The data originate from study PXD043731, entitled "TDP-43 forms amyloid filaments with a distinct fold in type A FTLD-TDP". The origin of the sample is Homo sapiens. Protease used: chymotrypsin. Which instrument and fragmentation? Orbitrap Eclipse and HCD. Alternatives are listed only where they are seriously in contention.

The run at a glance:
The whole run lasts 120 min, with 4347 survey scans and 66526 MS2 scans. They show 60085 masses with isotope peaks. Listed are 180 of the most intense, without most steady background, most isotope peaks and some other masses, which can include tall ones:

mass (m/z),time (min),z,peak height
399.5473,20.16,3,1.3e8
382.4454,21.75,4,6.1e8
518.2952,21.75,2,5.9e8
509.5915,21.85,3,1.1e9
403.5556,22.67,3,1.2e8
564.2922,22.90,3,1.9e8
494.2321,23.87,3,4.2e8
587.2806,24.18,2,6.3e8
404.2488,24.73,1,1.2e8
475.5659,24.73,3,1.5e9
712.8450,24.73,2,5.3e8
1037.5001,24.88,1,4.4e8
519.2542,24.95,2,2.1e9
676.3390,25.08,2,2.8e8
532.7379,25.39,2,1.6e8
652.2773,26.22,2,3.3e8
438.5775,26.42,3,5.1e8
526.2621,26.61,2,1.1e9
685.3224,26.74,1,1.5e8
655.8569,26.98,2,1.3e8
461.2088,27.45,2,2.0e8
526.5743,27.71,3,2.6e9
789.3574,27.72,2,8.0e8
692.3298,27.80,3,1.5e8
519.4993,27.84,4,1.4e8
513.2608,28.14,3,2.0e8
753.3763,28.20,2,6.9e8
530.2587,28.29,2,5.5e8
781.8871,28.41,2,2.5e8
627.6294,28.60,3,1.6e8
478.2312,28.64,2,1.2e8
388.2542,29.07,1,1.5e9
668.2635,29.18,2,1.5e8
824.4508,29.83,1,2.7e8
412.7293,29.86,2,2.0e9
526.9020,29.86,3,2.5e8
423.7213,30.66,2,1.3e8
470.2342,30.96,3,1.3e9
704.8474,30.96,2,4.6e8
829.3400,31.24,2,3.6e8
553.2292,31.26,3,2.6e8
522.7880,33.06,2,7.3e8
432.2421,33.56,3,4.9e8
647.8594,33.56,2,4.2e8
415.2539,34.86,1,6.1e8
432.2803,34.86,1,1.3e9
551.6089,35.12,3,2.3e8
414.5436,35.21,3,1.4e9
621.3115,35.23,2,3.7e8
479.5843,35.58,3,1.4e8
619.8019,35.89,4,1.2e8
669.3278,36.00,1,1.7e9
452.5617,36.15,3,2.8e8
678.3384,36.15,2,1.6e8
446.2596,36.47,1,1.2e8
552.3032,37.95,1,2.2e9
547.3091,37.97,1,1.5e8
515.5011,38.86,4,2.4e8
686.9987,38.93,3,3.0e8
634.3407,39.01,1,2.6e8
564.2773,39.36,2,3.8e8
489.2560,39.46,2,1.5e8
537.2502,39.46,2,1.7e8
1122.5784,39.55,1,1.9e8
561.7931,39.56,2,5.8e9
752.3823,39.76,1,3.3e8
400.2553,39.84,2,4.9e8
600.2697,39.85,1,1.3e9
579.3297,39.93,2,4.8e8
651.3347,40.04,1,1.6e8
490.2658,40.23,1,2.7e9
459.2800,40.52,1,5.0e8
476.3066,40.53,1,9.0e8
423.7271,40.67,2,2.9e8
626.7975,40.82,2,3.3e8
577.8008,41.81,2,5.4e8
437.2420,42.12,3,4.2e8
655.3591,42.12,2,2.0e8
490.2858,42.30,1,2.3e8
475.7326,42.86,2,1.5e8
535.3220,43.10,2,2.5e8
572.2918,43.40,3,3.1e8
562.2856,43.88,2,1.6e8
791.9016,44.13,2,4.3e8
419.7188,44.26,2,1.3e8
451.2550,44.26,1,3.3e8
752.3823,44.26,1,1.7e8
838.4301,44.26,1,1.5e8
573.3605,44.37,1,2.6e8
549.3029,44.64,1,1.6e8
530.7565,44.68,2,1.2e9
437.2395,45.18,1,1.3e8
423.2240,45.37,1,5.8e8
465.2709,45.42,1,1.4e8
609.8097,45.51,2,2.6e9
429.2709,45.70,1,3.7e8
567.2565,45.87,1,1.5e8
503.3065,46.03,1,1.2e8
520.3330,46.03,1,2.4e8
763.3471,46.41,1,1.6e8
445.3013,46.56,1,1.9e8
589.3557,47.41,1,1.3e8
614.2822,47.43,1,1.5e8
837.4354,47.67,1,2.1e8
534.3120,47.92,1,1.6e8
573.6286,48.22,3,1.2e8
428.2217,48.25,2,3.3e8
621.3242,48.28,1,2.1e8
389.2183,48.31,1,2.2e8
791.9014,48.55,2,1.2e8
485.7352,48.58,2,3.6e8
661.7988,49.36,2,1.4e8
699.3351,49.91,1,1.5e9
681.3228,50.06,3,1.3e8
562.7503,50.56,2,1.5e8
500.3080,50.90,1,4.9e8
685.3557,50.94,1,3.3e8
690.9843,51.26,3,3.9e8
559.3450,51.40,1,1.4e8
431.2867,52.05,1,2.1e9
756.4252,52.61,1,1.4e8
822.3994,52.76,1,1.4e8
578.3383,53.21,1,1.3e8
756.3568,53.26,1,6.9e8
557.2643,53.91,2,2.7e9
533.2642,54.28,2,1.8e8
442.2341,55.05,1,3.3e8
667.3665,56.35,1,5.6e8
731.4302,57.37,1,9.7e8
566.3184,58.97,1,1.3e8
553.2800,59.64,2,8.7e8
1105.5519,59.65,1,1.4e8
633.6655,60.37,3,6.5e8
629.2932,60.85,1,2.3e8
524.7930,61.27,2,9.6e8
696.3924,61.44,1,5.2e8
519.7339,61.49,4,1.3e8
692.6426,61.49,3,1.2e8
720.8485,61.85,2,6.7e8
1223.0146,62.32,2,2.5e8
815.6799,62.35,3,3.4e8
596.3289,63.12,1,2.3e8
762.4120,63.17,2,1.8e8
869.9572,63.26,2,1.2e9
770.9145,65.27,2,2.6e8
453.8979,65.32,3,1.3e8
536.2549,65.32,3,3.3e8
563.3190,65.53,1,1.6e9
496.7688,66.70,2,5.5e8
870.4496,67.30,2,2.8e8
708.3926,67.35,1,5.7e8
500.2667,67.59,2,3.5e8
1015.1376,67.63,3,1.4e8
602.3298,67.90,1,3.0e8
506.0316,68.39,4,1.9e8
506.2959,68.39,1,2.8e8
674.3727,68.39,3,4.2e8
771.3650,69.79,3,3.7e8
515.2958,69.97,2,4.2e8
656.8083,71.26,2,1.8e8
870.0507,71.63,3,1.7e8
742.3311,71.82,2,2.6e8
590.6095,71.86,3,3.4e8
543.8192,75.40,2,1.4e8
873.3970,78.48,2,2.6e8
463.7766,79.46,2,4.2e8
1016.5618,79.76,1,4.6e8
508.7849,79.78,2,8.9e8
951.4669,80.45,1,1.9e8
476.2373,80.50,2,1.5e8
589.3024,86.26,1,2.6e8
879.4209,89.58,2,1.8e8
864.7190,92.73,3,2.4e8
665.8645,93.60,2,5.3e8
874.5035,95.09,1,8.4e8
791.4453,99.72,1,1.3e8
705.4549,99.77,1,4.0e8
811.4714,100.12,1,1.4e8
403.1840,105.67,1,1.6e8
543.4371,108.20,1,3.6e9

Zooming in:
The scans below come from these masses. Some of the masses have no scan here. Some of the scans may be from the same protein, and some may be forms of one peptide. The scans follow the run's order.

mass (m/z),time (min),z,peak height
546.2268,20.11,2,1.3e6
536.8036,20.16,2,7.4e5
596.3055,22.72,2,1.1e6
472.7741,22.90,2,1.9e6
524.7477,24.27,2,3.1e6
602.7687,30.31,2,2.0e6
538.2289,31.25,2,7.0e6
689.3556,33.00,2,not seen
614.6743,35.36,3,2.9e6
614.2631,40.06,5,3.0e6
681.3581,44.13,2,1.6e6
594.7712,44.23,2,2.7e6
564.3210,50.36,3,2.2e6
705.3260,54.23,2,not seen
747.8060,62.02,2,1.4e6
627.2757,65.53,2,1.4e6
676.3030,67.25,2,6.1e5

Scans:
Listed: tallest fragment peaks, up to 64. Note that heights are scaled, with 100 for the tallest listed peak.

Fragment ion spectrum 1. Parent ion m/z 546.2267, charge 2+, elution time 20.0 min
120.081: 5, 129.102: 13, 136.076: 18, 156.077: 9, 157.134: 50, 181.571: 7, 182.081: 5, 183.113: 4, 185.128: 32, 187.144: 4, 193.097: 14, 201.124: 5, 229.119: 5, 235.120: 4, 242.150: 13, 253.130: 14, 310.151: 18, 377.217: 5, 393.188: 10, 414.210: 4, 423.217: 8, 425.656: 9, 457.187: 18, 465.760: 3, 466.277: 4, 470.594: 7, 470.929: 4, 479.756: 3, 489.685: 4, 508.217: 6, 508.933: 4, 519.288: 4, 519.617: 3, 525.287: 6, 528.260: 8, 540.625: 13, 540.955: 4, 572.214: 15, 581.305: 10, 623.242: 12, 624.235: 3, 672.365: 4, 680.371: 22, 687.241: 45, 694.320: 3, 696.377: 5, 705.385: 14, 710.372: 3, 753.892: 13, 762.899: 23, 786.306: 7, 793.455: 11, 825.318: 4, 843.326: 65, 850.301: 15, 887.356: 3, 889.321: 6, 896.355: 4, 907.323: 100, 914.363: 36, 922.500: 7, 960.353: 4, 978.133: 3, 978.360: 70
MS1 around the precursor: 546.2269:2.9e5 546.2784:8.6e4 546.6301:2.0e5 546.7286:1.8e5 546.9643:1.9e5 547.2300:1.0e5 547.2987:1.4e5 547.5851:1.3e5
Sequence: IAGYDDM[+15.9949]GPH (secure)
Annotation: 907.32 [y8] | 978.36 [y9] | 843.33 [y8-CH4SO] | 157.13 [a2] | 687.24 [y6] | 914.36 [y9-CH4SO] | 185.13 [b2] | 310.15 [y3] | 136.08 [imm. Y] | 457.19 [y4] | 850.30 [y7] | 572.21 [y5] | 253.13 [y2] | 242.15 [b3] | 623.24 [y6-CH4SO] | 393.19 [y4-CH4SO] | 425.66 [y7++] | 156.08 [y1] | 786.31 [y7-CH4SO] | 889.32 [y8-H2O] | 508.22 [y5-CH4SO] | 960.35 [y9-H2O] | 235.12 [y2-H2O] | 489.69 [y9++]

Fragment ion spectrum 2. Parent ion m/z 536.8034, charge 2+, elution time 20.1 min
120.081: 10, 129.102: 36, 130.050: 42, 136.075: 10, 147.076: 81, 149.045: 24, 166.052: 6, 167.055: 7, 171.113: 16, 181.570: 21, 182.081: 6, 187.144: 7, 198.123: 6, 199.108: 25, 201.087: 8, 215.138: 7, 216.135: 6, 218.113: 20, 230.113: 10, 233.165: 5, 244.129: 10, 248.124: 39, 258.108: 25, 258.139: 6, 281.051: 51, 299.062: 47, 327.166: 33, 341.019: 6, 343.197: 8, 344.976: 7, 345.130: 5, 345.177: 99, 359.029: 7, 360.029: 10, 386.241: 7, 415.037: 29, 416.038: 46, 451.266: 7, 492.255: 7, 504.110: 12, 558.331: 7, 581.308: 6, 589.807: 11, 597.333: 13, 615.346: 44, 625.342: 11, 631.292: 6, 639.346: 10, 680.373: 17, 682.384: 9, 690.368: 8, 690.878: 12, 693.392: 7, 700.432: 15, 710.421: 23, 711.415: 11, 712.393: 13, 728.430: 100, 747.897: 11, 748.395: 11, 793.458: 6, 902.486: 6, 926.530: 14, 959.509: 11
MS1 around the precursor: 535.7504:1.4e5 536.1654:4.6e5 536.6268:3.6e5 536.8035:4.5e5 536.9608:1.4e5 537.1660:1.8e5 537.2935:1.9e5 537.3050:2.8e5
Sequence: IGSKTQIPTQ (secure)
Annotation: 728.43 [b7] | 345.18 [y3] | 147.08 [y1] | 615.35 [b6] | 130.05 [y1-NH3] | 248.12 [y2] | 327.17 [y3-H2O] | 199.11 [int. PT] | 710.42 [b7-H2O] | 171.11 [b2] | 700.43 [a7] | 926.53 [b9] | 597.33 [b6-H2O] | 959.51 [y9] | 230.11 [y2-H2O] | 343.20 [int. TQI] | 386.24 [b4] | 902.49 [y8] | 198.12 [int. SK-H2O] | 216.14 [int. SK]

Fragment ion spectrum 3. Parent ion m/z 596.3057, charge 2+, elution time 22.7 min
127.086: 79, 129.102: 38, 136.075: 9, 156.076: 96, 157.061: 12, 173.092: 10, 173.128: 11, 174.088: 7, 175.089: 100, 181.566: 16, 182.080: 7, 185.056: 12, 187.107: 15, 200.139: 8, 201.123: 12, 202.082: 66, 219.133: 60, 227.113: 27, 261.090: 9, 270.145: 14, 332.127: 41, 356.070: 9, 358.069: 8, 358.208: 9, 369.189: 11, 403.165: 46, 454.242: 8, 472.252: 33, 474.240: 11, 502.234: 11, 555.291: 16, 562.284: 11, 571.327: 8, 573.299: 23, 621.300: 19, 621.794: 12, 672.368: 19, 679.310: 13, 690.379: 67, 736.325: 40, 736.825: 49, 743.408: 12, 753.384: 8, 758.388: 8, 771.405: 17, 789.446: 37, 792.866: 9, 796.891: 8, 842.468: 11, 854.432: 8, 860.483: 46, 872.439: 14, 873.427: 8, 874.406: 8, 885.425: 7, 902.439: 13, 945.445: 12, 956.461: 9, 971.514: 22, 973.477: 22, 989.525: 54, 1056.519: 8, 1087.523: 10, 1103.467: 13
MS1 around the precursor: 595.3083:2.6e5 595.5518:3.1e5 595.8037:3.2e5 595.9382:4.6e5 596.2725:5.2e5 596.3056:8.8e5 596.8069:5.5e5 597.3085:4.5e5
Sequence: AMEAVKQGSATV (secure)
Annotation: 175.09 [a2] | 690.38 [y7] | 219.13 [y2] | 989.53 [y10] | 860.48 [y9] | 403.17 [b4] | 332.13 [b3] | 789.45 [y8] | 971.51 [y10-H2O] | 973.48 [b10] | 672.37 [y7-H2O] | 902.44 [b9] | 201.12 [y2-H2O] | 842.47 [y9-H2O] | 502.23 [b5] | 562.28 [y6] | 474.24 [a5] | 173.09 [int. AT] | 261.09 [int. ME] | 758.39 [b7] | 1056.52 [b11-H2O]

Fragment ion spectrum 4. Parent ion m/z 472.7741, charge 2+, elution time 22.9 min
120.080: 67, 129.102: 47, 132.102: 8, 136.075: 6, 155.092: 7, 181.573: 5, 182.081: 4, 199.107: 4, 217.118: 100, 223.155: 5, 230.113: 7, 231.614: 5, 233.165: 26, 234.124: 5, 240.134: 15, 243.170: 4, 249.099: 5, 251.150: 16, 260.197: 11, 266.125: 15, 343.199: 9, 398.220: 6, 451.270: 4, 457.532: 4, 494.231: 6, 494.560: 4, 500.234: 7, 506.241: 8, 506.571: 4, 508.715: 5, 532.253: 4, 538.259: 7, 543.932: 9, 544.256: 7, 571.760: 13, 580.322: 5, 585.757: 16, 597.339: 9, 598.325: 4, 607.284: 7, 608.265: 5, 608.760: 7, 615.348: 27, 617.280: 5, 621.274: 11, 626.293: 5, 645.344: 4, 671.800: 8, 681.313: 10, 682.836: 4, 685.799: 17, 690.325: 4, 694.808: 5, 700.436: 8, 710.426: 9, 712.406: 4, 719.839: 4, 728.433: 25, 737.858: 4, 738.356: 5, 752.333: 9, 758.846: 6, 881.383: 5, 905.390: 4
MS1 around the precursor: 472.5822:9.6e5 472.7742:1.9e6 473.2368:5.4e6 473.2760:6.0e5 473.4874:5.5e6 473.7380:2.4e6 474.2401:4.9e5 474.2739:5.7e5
Sequence: IGSKTQIPT (uncertain)
Annotation: 217.12 [y2] | 615.35 [b6] | 728.43 [b7] | 240.13 [b3-H2O] | 597.34 [b6-H2O] | 710.43 [b7-H2O] | 343.20 [int. TQI] | 700.44 [a7] | 598.33 [b6-NH3] | 199.11 [y2-H2O]

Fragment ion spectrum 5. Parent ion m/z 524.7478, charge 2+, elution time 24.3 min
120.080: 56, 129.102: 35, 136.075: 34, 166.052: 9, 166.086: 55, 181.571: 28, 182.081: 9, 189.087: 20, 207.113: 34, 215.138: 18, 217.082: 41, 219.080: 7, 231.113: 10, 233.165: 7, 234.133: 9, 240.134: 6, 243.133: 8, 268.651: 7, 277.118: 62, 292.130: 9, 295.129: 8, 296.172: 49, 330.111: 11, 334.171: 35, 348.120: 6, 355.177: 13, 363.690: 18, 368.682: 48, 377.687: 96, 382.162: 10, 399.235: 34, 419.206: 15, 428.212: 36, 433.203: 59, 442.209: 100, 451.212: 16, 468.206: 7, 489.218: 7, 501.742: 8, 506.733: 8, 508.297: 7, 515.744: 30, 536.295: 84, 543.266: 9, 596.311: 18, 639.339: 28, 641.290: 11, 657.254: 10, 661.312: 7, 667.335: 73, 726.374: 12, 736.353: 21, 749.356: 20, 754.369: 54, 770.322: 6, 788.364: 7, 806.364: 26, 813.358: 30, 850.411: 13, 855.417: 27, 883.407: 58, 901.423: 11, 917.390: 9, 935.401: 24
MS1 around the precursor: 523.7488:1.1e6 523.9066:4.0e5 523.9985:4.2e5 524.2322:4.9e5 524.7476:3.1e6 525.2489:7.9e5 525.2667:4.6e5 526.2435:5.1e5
Sequence: LERHMSEF (secure)
Annotation: 442.21 [b7++] | 377.69 [b6++] | 536.30 [b4] | 667.34 [b5] | 277.12 [y2-H2O] | 433.20 [b7-H2O++] | 883.41 [b7] | 120.08 [imm. F] | 166.09 [y1] | 754.37 [b6] | 368.68 [b6-H2O++] | 217.08 [int. SE] | 334.17 [b5++] | 399.24 [b3] | 515.74 [p-H2O++] | 639.34 [a5] | 855.42 [a7] | 806.36 [y6] | 935.40 [y7] | 736.35 [b6-H2O] | 189.09 [int. SE-CO] | 215.14 [a2] | 726.37 [a6] | 382.16 [y3] | 917.39 [y7-H2O] | 295.13 [y2] | 243.13 [b2] | 468.21 [y7++] | 508.30 [a4] | 268.65 [b4++] | 219.08 [int. MS]

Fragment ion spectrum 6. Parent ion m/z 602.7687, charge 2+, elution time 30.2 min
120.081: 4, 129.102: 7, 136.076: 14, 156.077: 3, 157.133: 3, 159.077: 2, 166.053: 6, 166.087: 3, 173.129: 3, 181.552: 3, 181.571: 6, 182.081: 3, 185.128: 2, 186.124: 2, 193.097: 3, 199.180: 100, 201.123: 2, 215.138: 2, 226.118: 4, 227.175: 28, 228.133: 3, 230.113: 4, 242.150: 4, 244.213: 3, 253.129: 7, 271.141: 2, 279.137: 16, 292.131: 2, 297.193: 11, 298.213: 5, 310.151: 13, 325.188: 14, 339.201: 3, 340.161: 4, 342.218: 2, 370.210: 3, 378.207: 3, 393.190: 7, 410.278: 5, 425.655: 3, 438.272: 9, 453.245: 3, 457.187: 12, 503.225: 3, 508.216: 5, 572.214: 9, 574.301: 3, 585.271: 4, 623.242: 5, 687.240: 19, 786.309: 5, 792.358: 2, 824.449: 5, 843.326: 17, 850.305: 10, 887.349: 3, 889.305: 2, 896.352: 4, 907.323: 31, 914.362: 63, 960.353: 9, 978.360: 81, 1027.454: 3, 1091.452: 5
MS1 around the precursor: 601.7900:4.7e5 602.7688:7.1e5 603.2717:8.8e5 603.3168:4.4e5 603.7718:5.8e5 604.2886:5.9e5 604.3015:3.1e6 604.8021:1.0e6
Compared with scan 1, the neutral mass is about 113.08 Da heavier. Recurring here: scan 1's y3, y4, y5, y6, y7, y7++, y8 and y9. Shifted by that mass: that scan's b2 to 298.21 (b3 here).
Sequence: LIAGYDDM[+15.9949]GPH (secure)
Annotation: 199.18 [a2] | 978.36 [y9] | 914.36 [y9-CH4SO] | 907.32 [y8] | 227.18 [b2] | 687.24 [y6] | 843.33 [y8-CH4SO] | 136.08 [imm. Y] | 310.15 [y3] | 457.19 [y4] | 850.31 [y7] | 960.35 [y9-H2O] | 572.21 [y5] | 253.13 [y2] | 393.19 [y4-CH4SO] | 623.24 [y6-CH4SO] | 786.31 [y7-CH4SO] | 1091.45 [y10] | 508.22 [y5-CH4SO] | 298.21 [b3] | 242.15 [int. IAG] | 157.13 [int. IA-CO] | 156.08 [y1] | 425.66 [y7++] | 1027.45 [y10-CH4SO] | 292.13 [int. AGY] | 185.13 [int. IA]

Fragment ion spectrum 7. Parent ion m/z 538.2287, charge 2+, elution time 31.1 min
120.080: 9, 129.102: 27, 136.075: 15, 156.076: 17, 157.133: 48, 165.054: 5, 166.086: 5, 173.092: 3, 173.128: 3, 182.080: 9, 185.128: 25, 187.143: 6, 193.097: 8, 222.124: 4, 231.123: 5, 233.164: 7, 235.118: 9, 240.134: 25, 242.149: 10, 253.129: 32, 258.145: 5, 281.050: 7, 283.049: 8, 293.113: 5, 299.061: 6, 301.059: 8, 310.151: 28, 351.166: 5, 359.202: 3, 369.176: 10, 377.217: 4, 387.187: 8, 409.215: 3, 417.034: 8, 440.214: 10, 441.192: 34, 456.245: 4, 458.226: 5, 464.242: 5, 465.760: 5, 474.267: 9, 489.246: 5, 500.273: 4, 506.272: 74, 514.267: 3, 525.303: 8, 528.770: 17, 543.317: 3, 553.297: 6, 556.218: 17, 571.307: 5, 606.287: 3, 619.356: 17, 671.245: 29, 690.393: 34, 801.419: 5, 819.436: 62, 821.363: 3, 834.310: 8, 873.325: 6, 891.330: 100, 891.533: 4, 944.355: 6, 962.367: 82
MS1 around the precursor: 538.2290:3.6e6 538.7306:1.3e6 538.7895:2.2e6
Against scan 1, the neutral mass is about 16.00 Da lighter. The peaks in common include that scan's b2, b3, y1, y2 and y3. Moved by the same mass: that scan's y4 to 441.19, y5 to 556.22, y6 to 671.25, y7 to 834.31, y8 to 891.33.
Sequence: IAGYDDMGPH (secure)
Annotation: 891.33 [y8] | 962.37 [y9] | 157.13 [a2] | 441.19 [y4] | 253.13 [y2] | 671.25 [y6] | 310.15 [y3] | 185.13 [b2] | 556.22 [y5] | 156.08 [y1] | 136.08 [imm. Y] | 242.15 [b3] | 235.12 [y2-H2O] | 834.31 [y7] | 873.33 [y8-H2O] | 944.36 [y9-H2O]

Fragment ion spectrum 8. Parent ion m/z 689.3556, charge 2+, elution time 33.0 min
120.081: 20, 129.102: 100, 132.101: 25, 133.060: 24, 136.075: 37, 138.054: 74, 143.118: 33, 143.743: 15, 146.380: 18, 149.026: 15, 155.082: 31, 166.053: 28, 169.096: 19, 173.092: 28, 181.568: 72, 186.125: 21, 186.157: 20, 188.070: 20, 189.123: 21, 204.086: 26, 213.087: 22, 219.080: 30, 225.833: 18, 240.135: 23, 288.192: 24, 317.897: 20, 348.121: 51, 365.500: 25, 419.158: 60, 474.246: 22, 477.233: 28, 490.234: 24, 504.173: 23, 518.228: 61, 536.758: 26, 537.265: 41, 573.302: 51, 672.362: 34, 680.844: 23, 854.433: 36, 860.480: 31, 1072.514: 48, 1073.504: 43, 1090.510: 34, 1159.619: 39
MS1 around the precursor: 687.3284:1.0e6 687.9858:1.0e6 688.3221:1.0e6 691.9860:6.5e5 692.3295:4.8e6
Sequence: AM[+15.9949]EAVKQGSATVGL (secure)
Annotation: 518.23 [b5] | 419.16 [b4] | 348.12 [b3] | 1072.51 [b11-H2O] | 1073.50 [b11-NH3] | 1159.62 [y12] | 854.43 [b9-CH4SO] | 1090.51 [b11] | 155.08 [b2-CH4SO] | 860.48 [y9] | 219.08 [b2] | 536.76 [b11-H2O++] | 132.10 [y1] | 490.23 [a5] | 288.19 [y3] | 680.84 [p-NH3++] | 189.12 [y2]

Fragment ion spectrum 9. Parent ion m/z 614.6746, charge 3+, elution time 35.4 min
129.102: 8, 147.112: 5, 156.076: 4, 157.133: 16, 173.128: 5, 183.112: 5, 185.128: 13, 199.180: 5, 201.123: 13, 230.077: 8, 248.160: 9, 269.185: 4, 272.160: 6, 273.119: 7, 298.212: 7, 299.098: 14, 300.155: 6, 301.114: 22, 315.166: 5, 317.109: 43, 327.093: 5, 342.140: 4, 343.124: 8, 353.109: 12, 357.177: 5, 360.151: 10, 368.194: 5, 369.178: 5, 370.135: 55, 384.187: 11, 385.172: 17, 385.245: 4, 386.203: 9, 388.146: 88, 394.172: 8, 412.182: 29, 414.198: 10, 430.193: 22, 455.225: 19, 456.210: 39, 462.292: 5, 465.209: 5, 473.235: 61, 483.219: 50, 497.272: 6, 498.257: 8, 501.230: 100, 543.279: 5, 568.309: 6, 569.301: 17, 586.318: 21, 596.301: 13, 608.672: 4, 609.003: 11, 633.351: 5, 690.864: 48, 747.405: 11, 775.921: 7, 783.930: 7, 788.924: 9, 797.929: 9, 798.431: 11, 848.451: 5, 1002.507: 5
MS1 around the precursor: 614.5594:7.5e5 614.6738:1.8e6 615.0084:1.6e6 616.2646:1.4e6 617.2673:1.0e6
Sequence: RALRETLPAEQDLTTK (probable)
Annotation: 690.86 [b12++] | 798.43 [b14++ isotope] | 609.00 [p-NH3+++] | 747.41 [b13++] | 788.92 [b14-H2O++] | 248.16 [y2] | 797.93 [b14++] | 129.10 [y1-H2O] | 462.29 [y4] | 848.45 [b15++] | 1002.51 [y9] | 633.35 [b11++] | 147.11 [y1] | 608.67 [p-H2O+++]

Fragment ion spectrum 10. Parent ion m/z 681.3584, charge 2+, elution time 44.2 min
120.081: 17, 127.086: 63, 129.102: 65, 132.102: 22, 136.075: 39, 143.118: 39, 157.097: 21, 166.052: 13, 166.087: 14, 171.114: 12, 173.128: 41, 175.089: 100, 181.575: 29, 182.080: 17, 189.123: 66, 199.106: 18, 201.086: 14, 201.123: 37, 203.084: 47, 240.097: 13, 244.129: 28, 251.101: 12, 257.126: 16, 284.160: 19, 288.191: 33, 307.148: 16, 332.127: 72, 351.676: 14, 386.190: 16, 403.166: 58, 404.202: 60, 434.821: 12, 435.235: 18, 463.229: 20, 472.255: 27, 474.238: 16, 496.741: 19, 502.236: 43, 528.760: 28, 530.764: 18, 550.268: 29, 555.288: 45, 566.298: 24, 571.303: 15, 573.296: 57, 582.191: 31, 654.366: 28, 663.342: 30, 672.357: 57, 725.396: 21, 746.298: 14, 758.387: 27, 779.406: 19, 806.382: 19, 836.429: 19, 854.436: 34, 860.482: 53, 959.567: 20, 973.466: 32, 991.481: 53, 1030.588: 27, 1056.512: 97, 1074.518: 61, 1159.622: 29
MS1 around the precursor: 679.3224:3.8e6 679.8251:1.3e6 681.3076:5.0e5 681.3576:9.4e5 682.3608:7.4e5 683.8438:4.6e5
Relative to scan 8, this peptide measures about 15.99 Da lighter. Shared peaks include that scan's y1, y2, y3, y9 and y12. Moved by the same mass: scan 8's b2 to 203.08, b3 to 332.13, b4 to 403.17, b5 to 502.24, b11 to 1074.52.
Sequence: AMEAVKQGSATVGL (secure)
Annotation: 175.09 [a2] | 1056.51 [b11-H2O] | 332.13 [b3] | 189.12 [y2] | 129.10 [int. VG-CO] | 1074.52 [b11] | 403.17 [b4] | 672.36 [p-H2O++] | 860.48 [y9] | 203.08 [b2] | 502.24 [b5] | 173.13 [int. TV-CO] | 201.12 [int. TV] | 288.19 [y3] | 973.47 [b10] | 1159.62 [y12] | 528.76 [b11-H2O++] | 1030.59 [y11] | 758.39 [b7] | 132.10 [y1] | 157.10 [int. VG] | 959.57 [y10] | 474.24 [a5] | 571.30 [y12-H2O++] | 201.09 [int. EA] | 171.11 [y2-H2O]

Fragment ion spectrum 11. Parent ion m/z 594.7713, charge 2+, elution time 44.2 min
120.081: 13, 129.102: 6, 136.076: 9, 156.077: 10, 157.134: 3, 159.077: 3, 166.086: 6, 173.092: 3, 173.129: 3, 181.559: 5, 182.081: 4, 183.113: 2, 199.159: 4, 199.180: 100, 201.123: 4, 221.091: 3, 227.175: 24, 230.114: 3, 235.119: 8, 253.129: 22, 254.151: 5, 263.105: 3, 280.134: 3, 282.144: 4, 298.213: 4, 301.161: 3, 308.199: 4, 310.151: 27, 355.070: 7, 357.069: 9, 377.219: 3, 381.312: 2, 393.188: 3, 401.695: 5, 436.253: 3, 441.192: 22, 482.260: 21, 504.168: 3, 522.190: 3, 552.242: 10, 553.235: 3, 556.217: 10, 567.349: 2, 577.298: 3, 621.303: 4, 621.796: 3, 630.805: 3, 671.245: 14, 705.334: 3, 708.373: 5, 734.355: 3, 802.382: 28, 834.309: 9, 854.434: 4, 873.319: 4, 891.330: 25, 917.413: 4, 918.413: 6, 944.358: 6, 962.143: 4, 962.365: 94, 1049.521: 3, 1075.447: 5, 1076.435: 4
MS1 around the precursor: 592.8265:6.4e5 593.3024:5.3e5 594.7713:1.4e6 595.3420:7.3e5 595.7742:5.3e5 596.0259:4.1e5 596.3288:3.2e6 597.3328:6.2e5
Against scan 6, this peptide measures about 15.99 Da lighter. The peaks in common include scan 6's b2, b3, y1, y2 and y3. Moved by the same mass: that scan's y4 to 441.19, y5 to 556.22, y6 to 671.25, y7 to 834.31, y8 to 891.33.
Sequence: LIAGYDDMGPH (secure)
Annotation: 199.18 [a2] | 962.37 [y9] | 310.15 [y3] | 891.33 [y8] | 227.18 [b2] | 441.19 [y4] | 253.13 [y2] | 671.25 [y6] | 556.22 [y5] | 156.08 [y1] | 136.08 [imm. Y] | 834.31 [y7] | 235.12 [y2-H2O] | 944.36 [y9-H2O] | 1075.45 [y10] | 298.21 [b3] | 873.32 [y8-H2O] | 221.09 [int. GY]

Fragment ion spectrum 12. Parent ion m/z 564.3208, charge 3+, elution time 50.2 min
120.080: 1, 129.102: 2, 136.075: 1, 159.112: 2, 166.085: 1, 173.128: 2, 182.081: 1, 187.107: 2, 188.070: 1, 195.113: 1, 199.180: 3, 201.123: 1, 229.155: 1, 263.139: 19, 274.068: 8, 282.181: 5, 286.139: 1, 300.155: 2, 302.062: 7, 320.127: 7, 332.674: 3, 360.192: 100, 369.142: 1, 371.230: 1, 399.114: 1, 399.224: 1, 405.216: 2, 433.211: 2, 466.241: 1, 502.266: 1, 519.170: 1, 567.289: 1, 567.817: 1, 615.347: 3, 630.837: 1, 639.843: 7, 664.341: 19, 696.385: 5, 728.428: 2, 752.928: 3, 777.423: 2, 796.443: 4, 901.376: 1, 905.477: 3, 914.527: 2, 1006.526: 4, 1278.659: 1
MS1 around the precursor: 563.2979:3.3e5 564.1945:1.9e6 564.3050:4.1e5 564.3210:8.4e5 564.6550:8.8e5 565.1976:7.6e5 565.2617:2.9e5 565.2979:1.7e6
Sequence: VSLIGSKTQIPTQRY (secure)
Annotation: 664.34 [y5] | 639.84 [y11++] | 282.18 [b3-H2O] | 696.39 [y12++] | 1006.53 [y8] | 796.44 [y14++] | 905.48 [y7] | 752.93 [y13++] | 332.67 [y5++] | 777.42 [y6] | 187.11 [b2] | 914.53 [b9] | 159.11 [a2] | 567.29 [y4] | 136.08 [imm. Y] | 630.84 [y11-H2O++] | 567.82 [y9++] | 182.08 [y1] | 371.23 [int. SLIG] | 466.24 [y3]

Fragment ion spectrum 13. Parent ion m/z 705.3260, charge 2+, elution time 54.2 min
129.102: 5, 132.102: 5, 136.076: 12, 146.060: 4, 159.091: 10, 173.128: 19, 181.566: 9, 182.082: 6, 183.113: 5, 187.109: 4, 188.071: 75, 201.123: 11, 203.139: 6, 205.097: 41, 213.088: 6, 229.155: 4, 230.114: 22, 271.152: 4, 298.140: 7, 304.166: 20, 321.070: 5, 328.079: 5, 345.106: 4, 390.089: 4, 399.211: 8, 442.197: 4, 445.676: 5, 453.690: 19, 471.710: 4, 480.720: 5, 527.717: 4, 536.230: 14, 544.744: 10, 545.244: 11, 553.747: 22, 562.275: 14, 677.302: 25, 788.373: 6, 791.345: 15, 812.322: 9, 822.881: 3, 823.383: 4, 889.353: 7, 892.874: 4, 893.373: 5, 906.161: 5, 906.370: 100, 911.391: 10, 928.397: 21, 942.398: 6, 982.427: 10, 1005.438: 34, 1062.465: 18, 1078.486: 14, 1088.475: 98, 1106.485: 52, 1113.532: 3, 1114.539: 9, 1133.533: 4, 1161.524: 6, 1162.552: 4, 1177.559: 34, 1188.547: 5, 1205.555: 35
Sequence: RNQYDNDVTVW (secure)
Annotation: 906.37 [b7] | 1088.48 [b9-H2O] | 1106.49 [b9] | 205.10 [y1] | 1205.56 [b10] | 1005.44 [b8] | 1177.56 [a10] | 677.30 [b5] | 553.75 [b9++] | 304.17 [y2] | 453.69 [b7++] | 173.13 [int. VT-CO] | 791.35 [b6] | 1078.49 [a9] | 562.28 [b4] | 136.08 [imm. Y] | 201.12 [int. VT] | 545.24 [b4-NH3] | 544.74 [b9-H2O++] | 159.09 [imm. W] | 399.21 [b3] | 889.35 [b7-NH3] | 183.11 [int. VT-H2O] | 271.15 [b2] | 345.11 [int. DND]

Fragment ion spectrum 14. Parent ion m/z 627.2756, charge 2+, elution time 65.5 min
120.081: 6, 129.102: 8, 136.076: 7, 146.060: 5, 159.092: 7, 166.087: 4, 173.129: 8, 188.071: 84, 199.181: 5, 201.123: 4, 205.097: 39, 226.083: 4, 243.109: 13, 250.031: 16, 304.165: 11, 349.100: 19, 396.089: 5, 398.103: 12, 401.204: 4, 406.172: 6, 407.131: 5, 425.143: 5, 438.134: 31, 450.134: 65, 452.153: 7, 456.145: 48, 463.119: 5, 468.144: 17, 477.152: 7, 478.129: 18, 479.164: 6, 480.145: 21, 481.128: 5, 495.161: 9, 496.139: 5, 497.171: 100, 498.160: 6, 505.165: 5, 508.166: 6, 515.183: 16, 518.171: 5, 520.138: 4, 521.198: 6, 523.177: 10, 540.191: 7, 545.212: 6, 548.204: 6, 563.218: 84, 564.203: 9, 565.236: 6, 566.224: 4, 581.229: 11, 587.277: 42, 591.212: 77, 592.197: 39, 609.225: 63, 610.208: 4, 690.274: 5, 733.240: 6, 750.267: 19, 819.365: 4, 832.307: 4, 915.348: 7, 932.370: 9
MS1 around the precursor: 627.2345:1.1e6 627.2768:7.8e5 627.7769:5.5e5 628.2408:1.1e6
Against scan 13, the neutral mass is about 156.10 Da lighter. The peaks in common include scan 13's y1 and y2. Shifted by that mass: that scan's b3 to 243.11 (b2 here), b4 to 406.17 (b3 here), b5 to 521.20 (b4 here), b7 to 750.27 (b6 here).
Sequence: NQYDNDVTVW (probable)
Annotation: 205.10 [y1] | 750.27 [b6] | 243.11 [b2] | 304.17 [y2] | 932.37 [b8-H2O] | 159.09 [imm. W] | 136.08 [imm. Y] | 406.17 [b3] | 521.20 [b4] | 733.24 [b6-NH3] | 226.08 [b2-NH3] | 832.31 [b7-NH3]

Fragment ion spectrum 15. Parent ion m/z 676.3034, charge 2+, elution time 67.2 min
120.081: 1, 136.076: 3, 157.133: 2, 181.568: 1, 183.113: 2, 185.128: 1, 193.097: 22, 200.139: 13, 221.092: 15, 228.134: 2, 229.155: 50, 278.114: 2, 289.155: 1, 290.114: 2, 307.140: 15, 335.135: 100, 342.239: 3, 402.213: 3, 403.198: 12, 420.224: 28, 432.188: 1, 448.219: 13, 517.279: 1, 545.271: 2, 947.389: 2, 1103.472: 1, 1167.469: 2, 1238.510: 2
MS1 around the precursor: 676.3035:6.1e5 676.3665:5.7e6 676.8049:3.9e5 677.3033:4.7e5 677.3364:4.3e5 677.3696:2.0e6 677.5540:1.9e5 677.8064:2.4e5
Compared with scan 1, the neutral mass is about 260.15 Da heavier. Shared peaks include that scan's b2. Shifted by that mass: scan 1's y6 to 947.39 (y8 here), y8 to 1167.47 (y10 here), y9 to 1238.51 (y11 here).
Sequence: IAGYDDM[+15.9949]GPHIF (probable)
Annotation: 136.08 [imm. Y] | 1167.47 [y10] | 947.39 [y8] | 1238.51 [y11] | 157.13 [a2] | 1103.47 [y10-CH4SO] | 185.13 [b2] | 120.08 [imm. F]

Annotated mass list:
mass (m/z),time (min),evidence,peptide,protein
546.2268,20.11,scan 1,IAGYDDM[+15.9949]GPH,PSMA1
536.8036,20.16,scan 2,IGSKTQIPTQ,PSMA1
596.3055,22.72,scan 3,AMEAVKQGSATV,PSMA1
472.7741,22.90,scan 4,IGSKTQIPT (only a guess),"PSMA1, if the peptide is right"
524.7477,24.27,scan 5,LERHMSEF,PSMA1
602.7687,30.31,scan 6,LIAGYDDM[+15.9949]GPH,PSMA1
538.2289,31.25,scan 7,IAGYDDMGPH,PSMA1
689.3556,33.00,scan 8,AM[+15.9949]EAVKQGSATVGL,PSMA1
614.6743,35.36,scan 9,RALRETLPAEQDLTTK,PSMA1
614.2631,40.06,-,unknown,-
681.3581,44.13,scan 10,AMEAVKQGSATVGL,PSMA1
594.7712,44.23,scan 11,LIAGYDDMGPH,PSMA1
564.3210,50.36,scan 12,VSLIGSKTQIPTQRY,PSMA1
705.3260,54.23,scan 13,RNQYDNDVTVW,PSMA1
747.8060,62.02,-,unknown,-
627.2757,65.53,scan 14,NQYDNDVTVW,PSMA1
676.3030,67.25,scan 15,IAGYDDM[+15.9949]GPHIF,PSMA1

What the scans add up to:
- Scans 1, 2, 3, 5, 6, 7, 8, 9, 10, 11, 12, 13, 14 and 15: 11 peptides of Proteasome subunit alpha type-1 (PSMA1, P25786). These scans cover residues 3-13, 25-38, 109-123, 133-145, 172-179 and 193-208 of its 263 residues. Scan 4 may belong here too.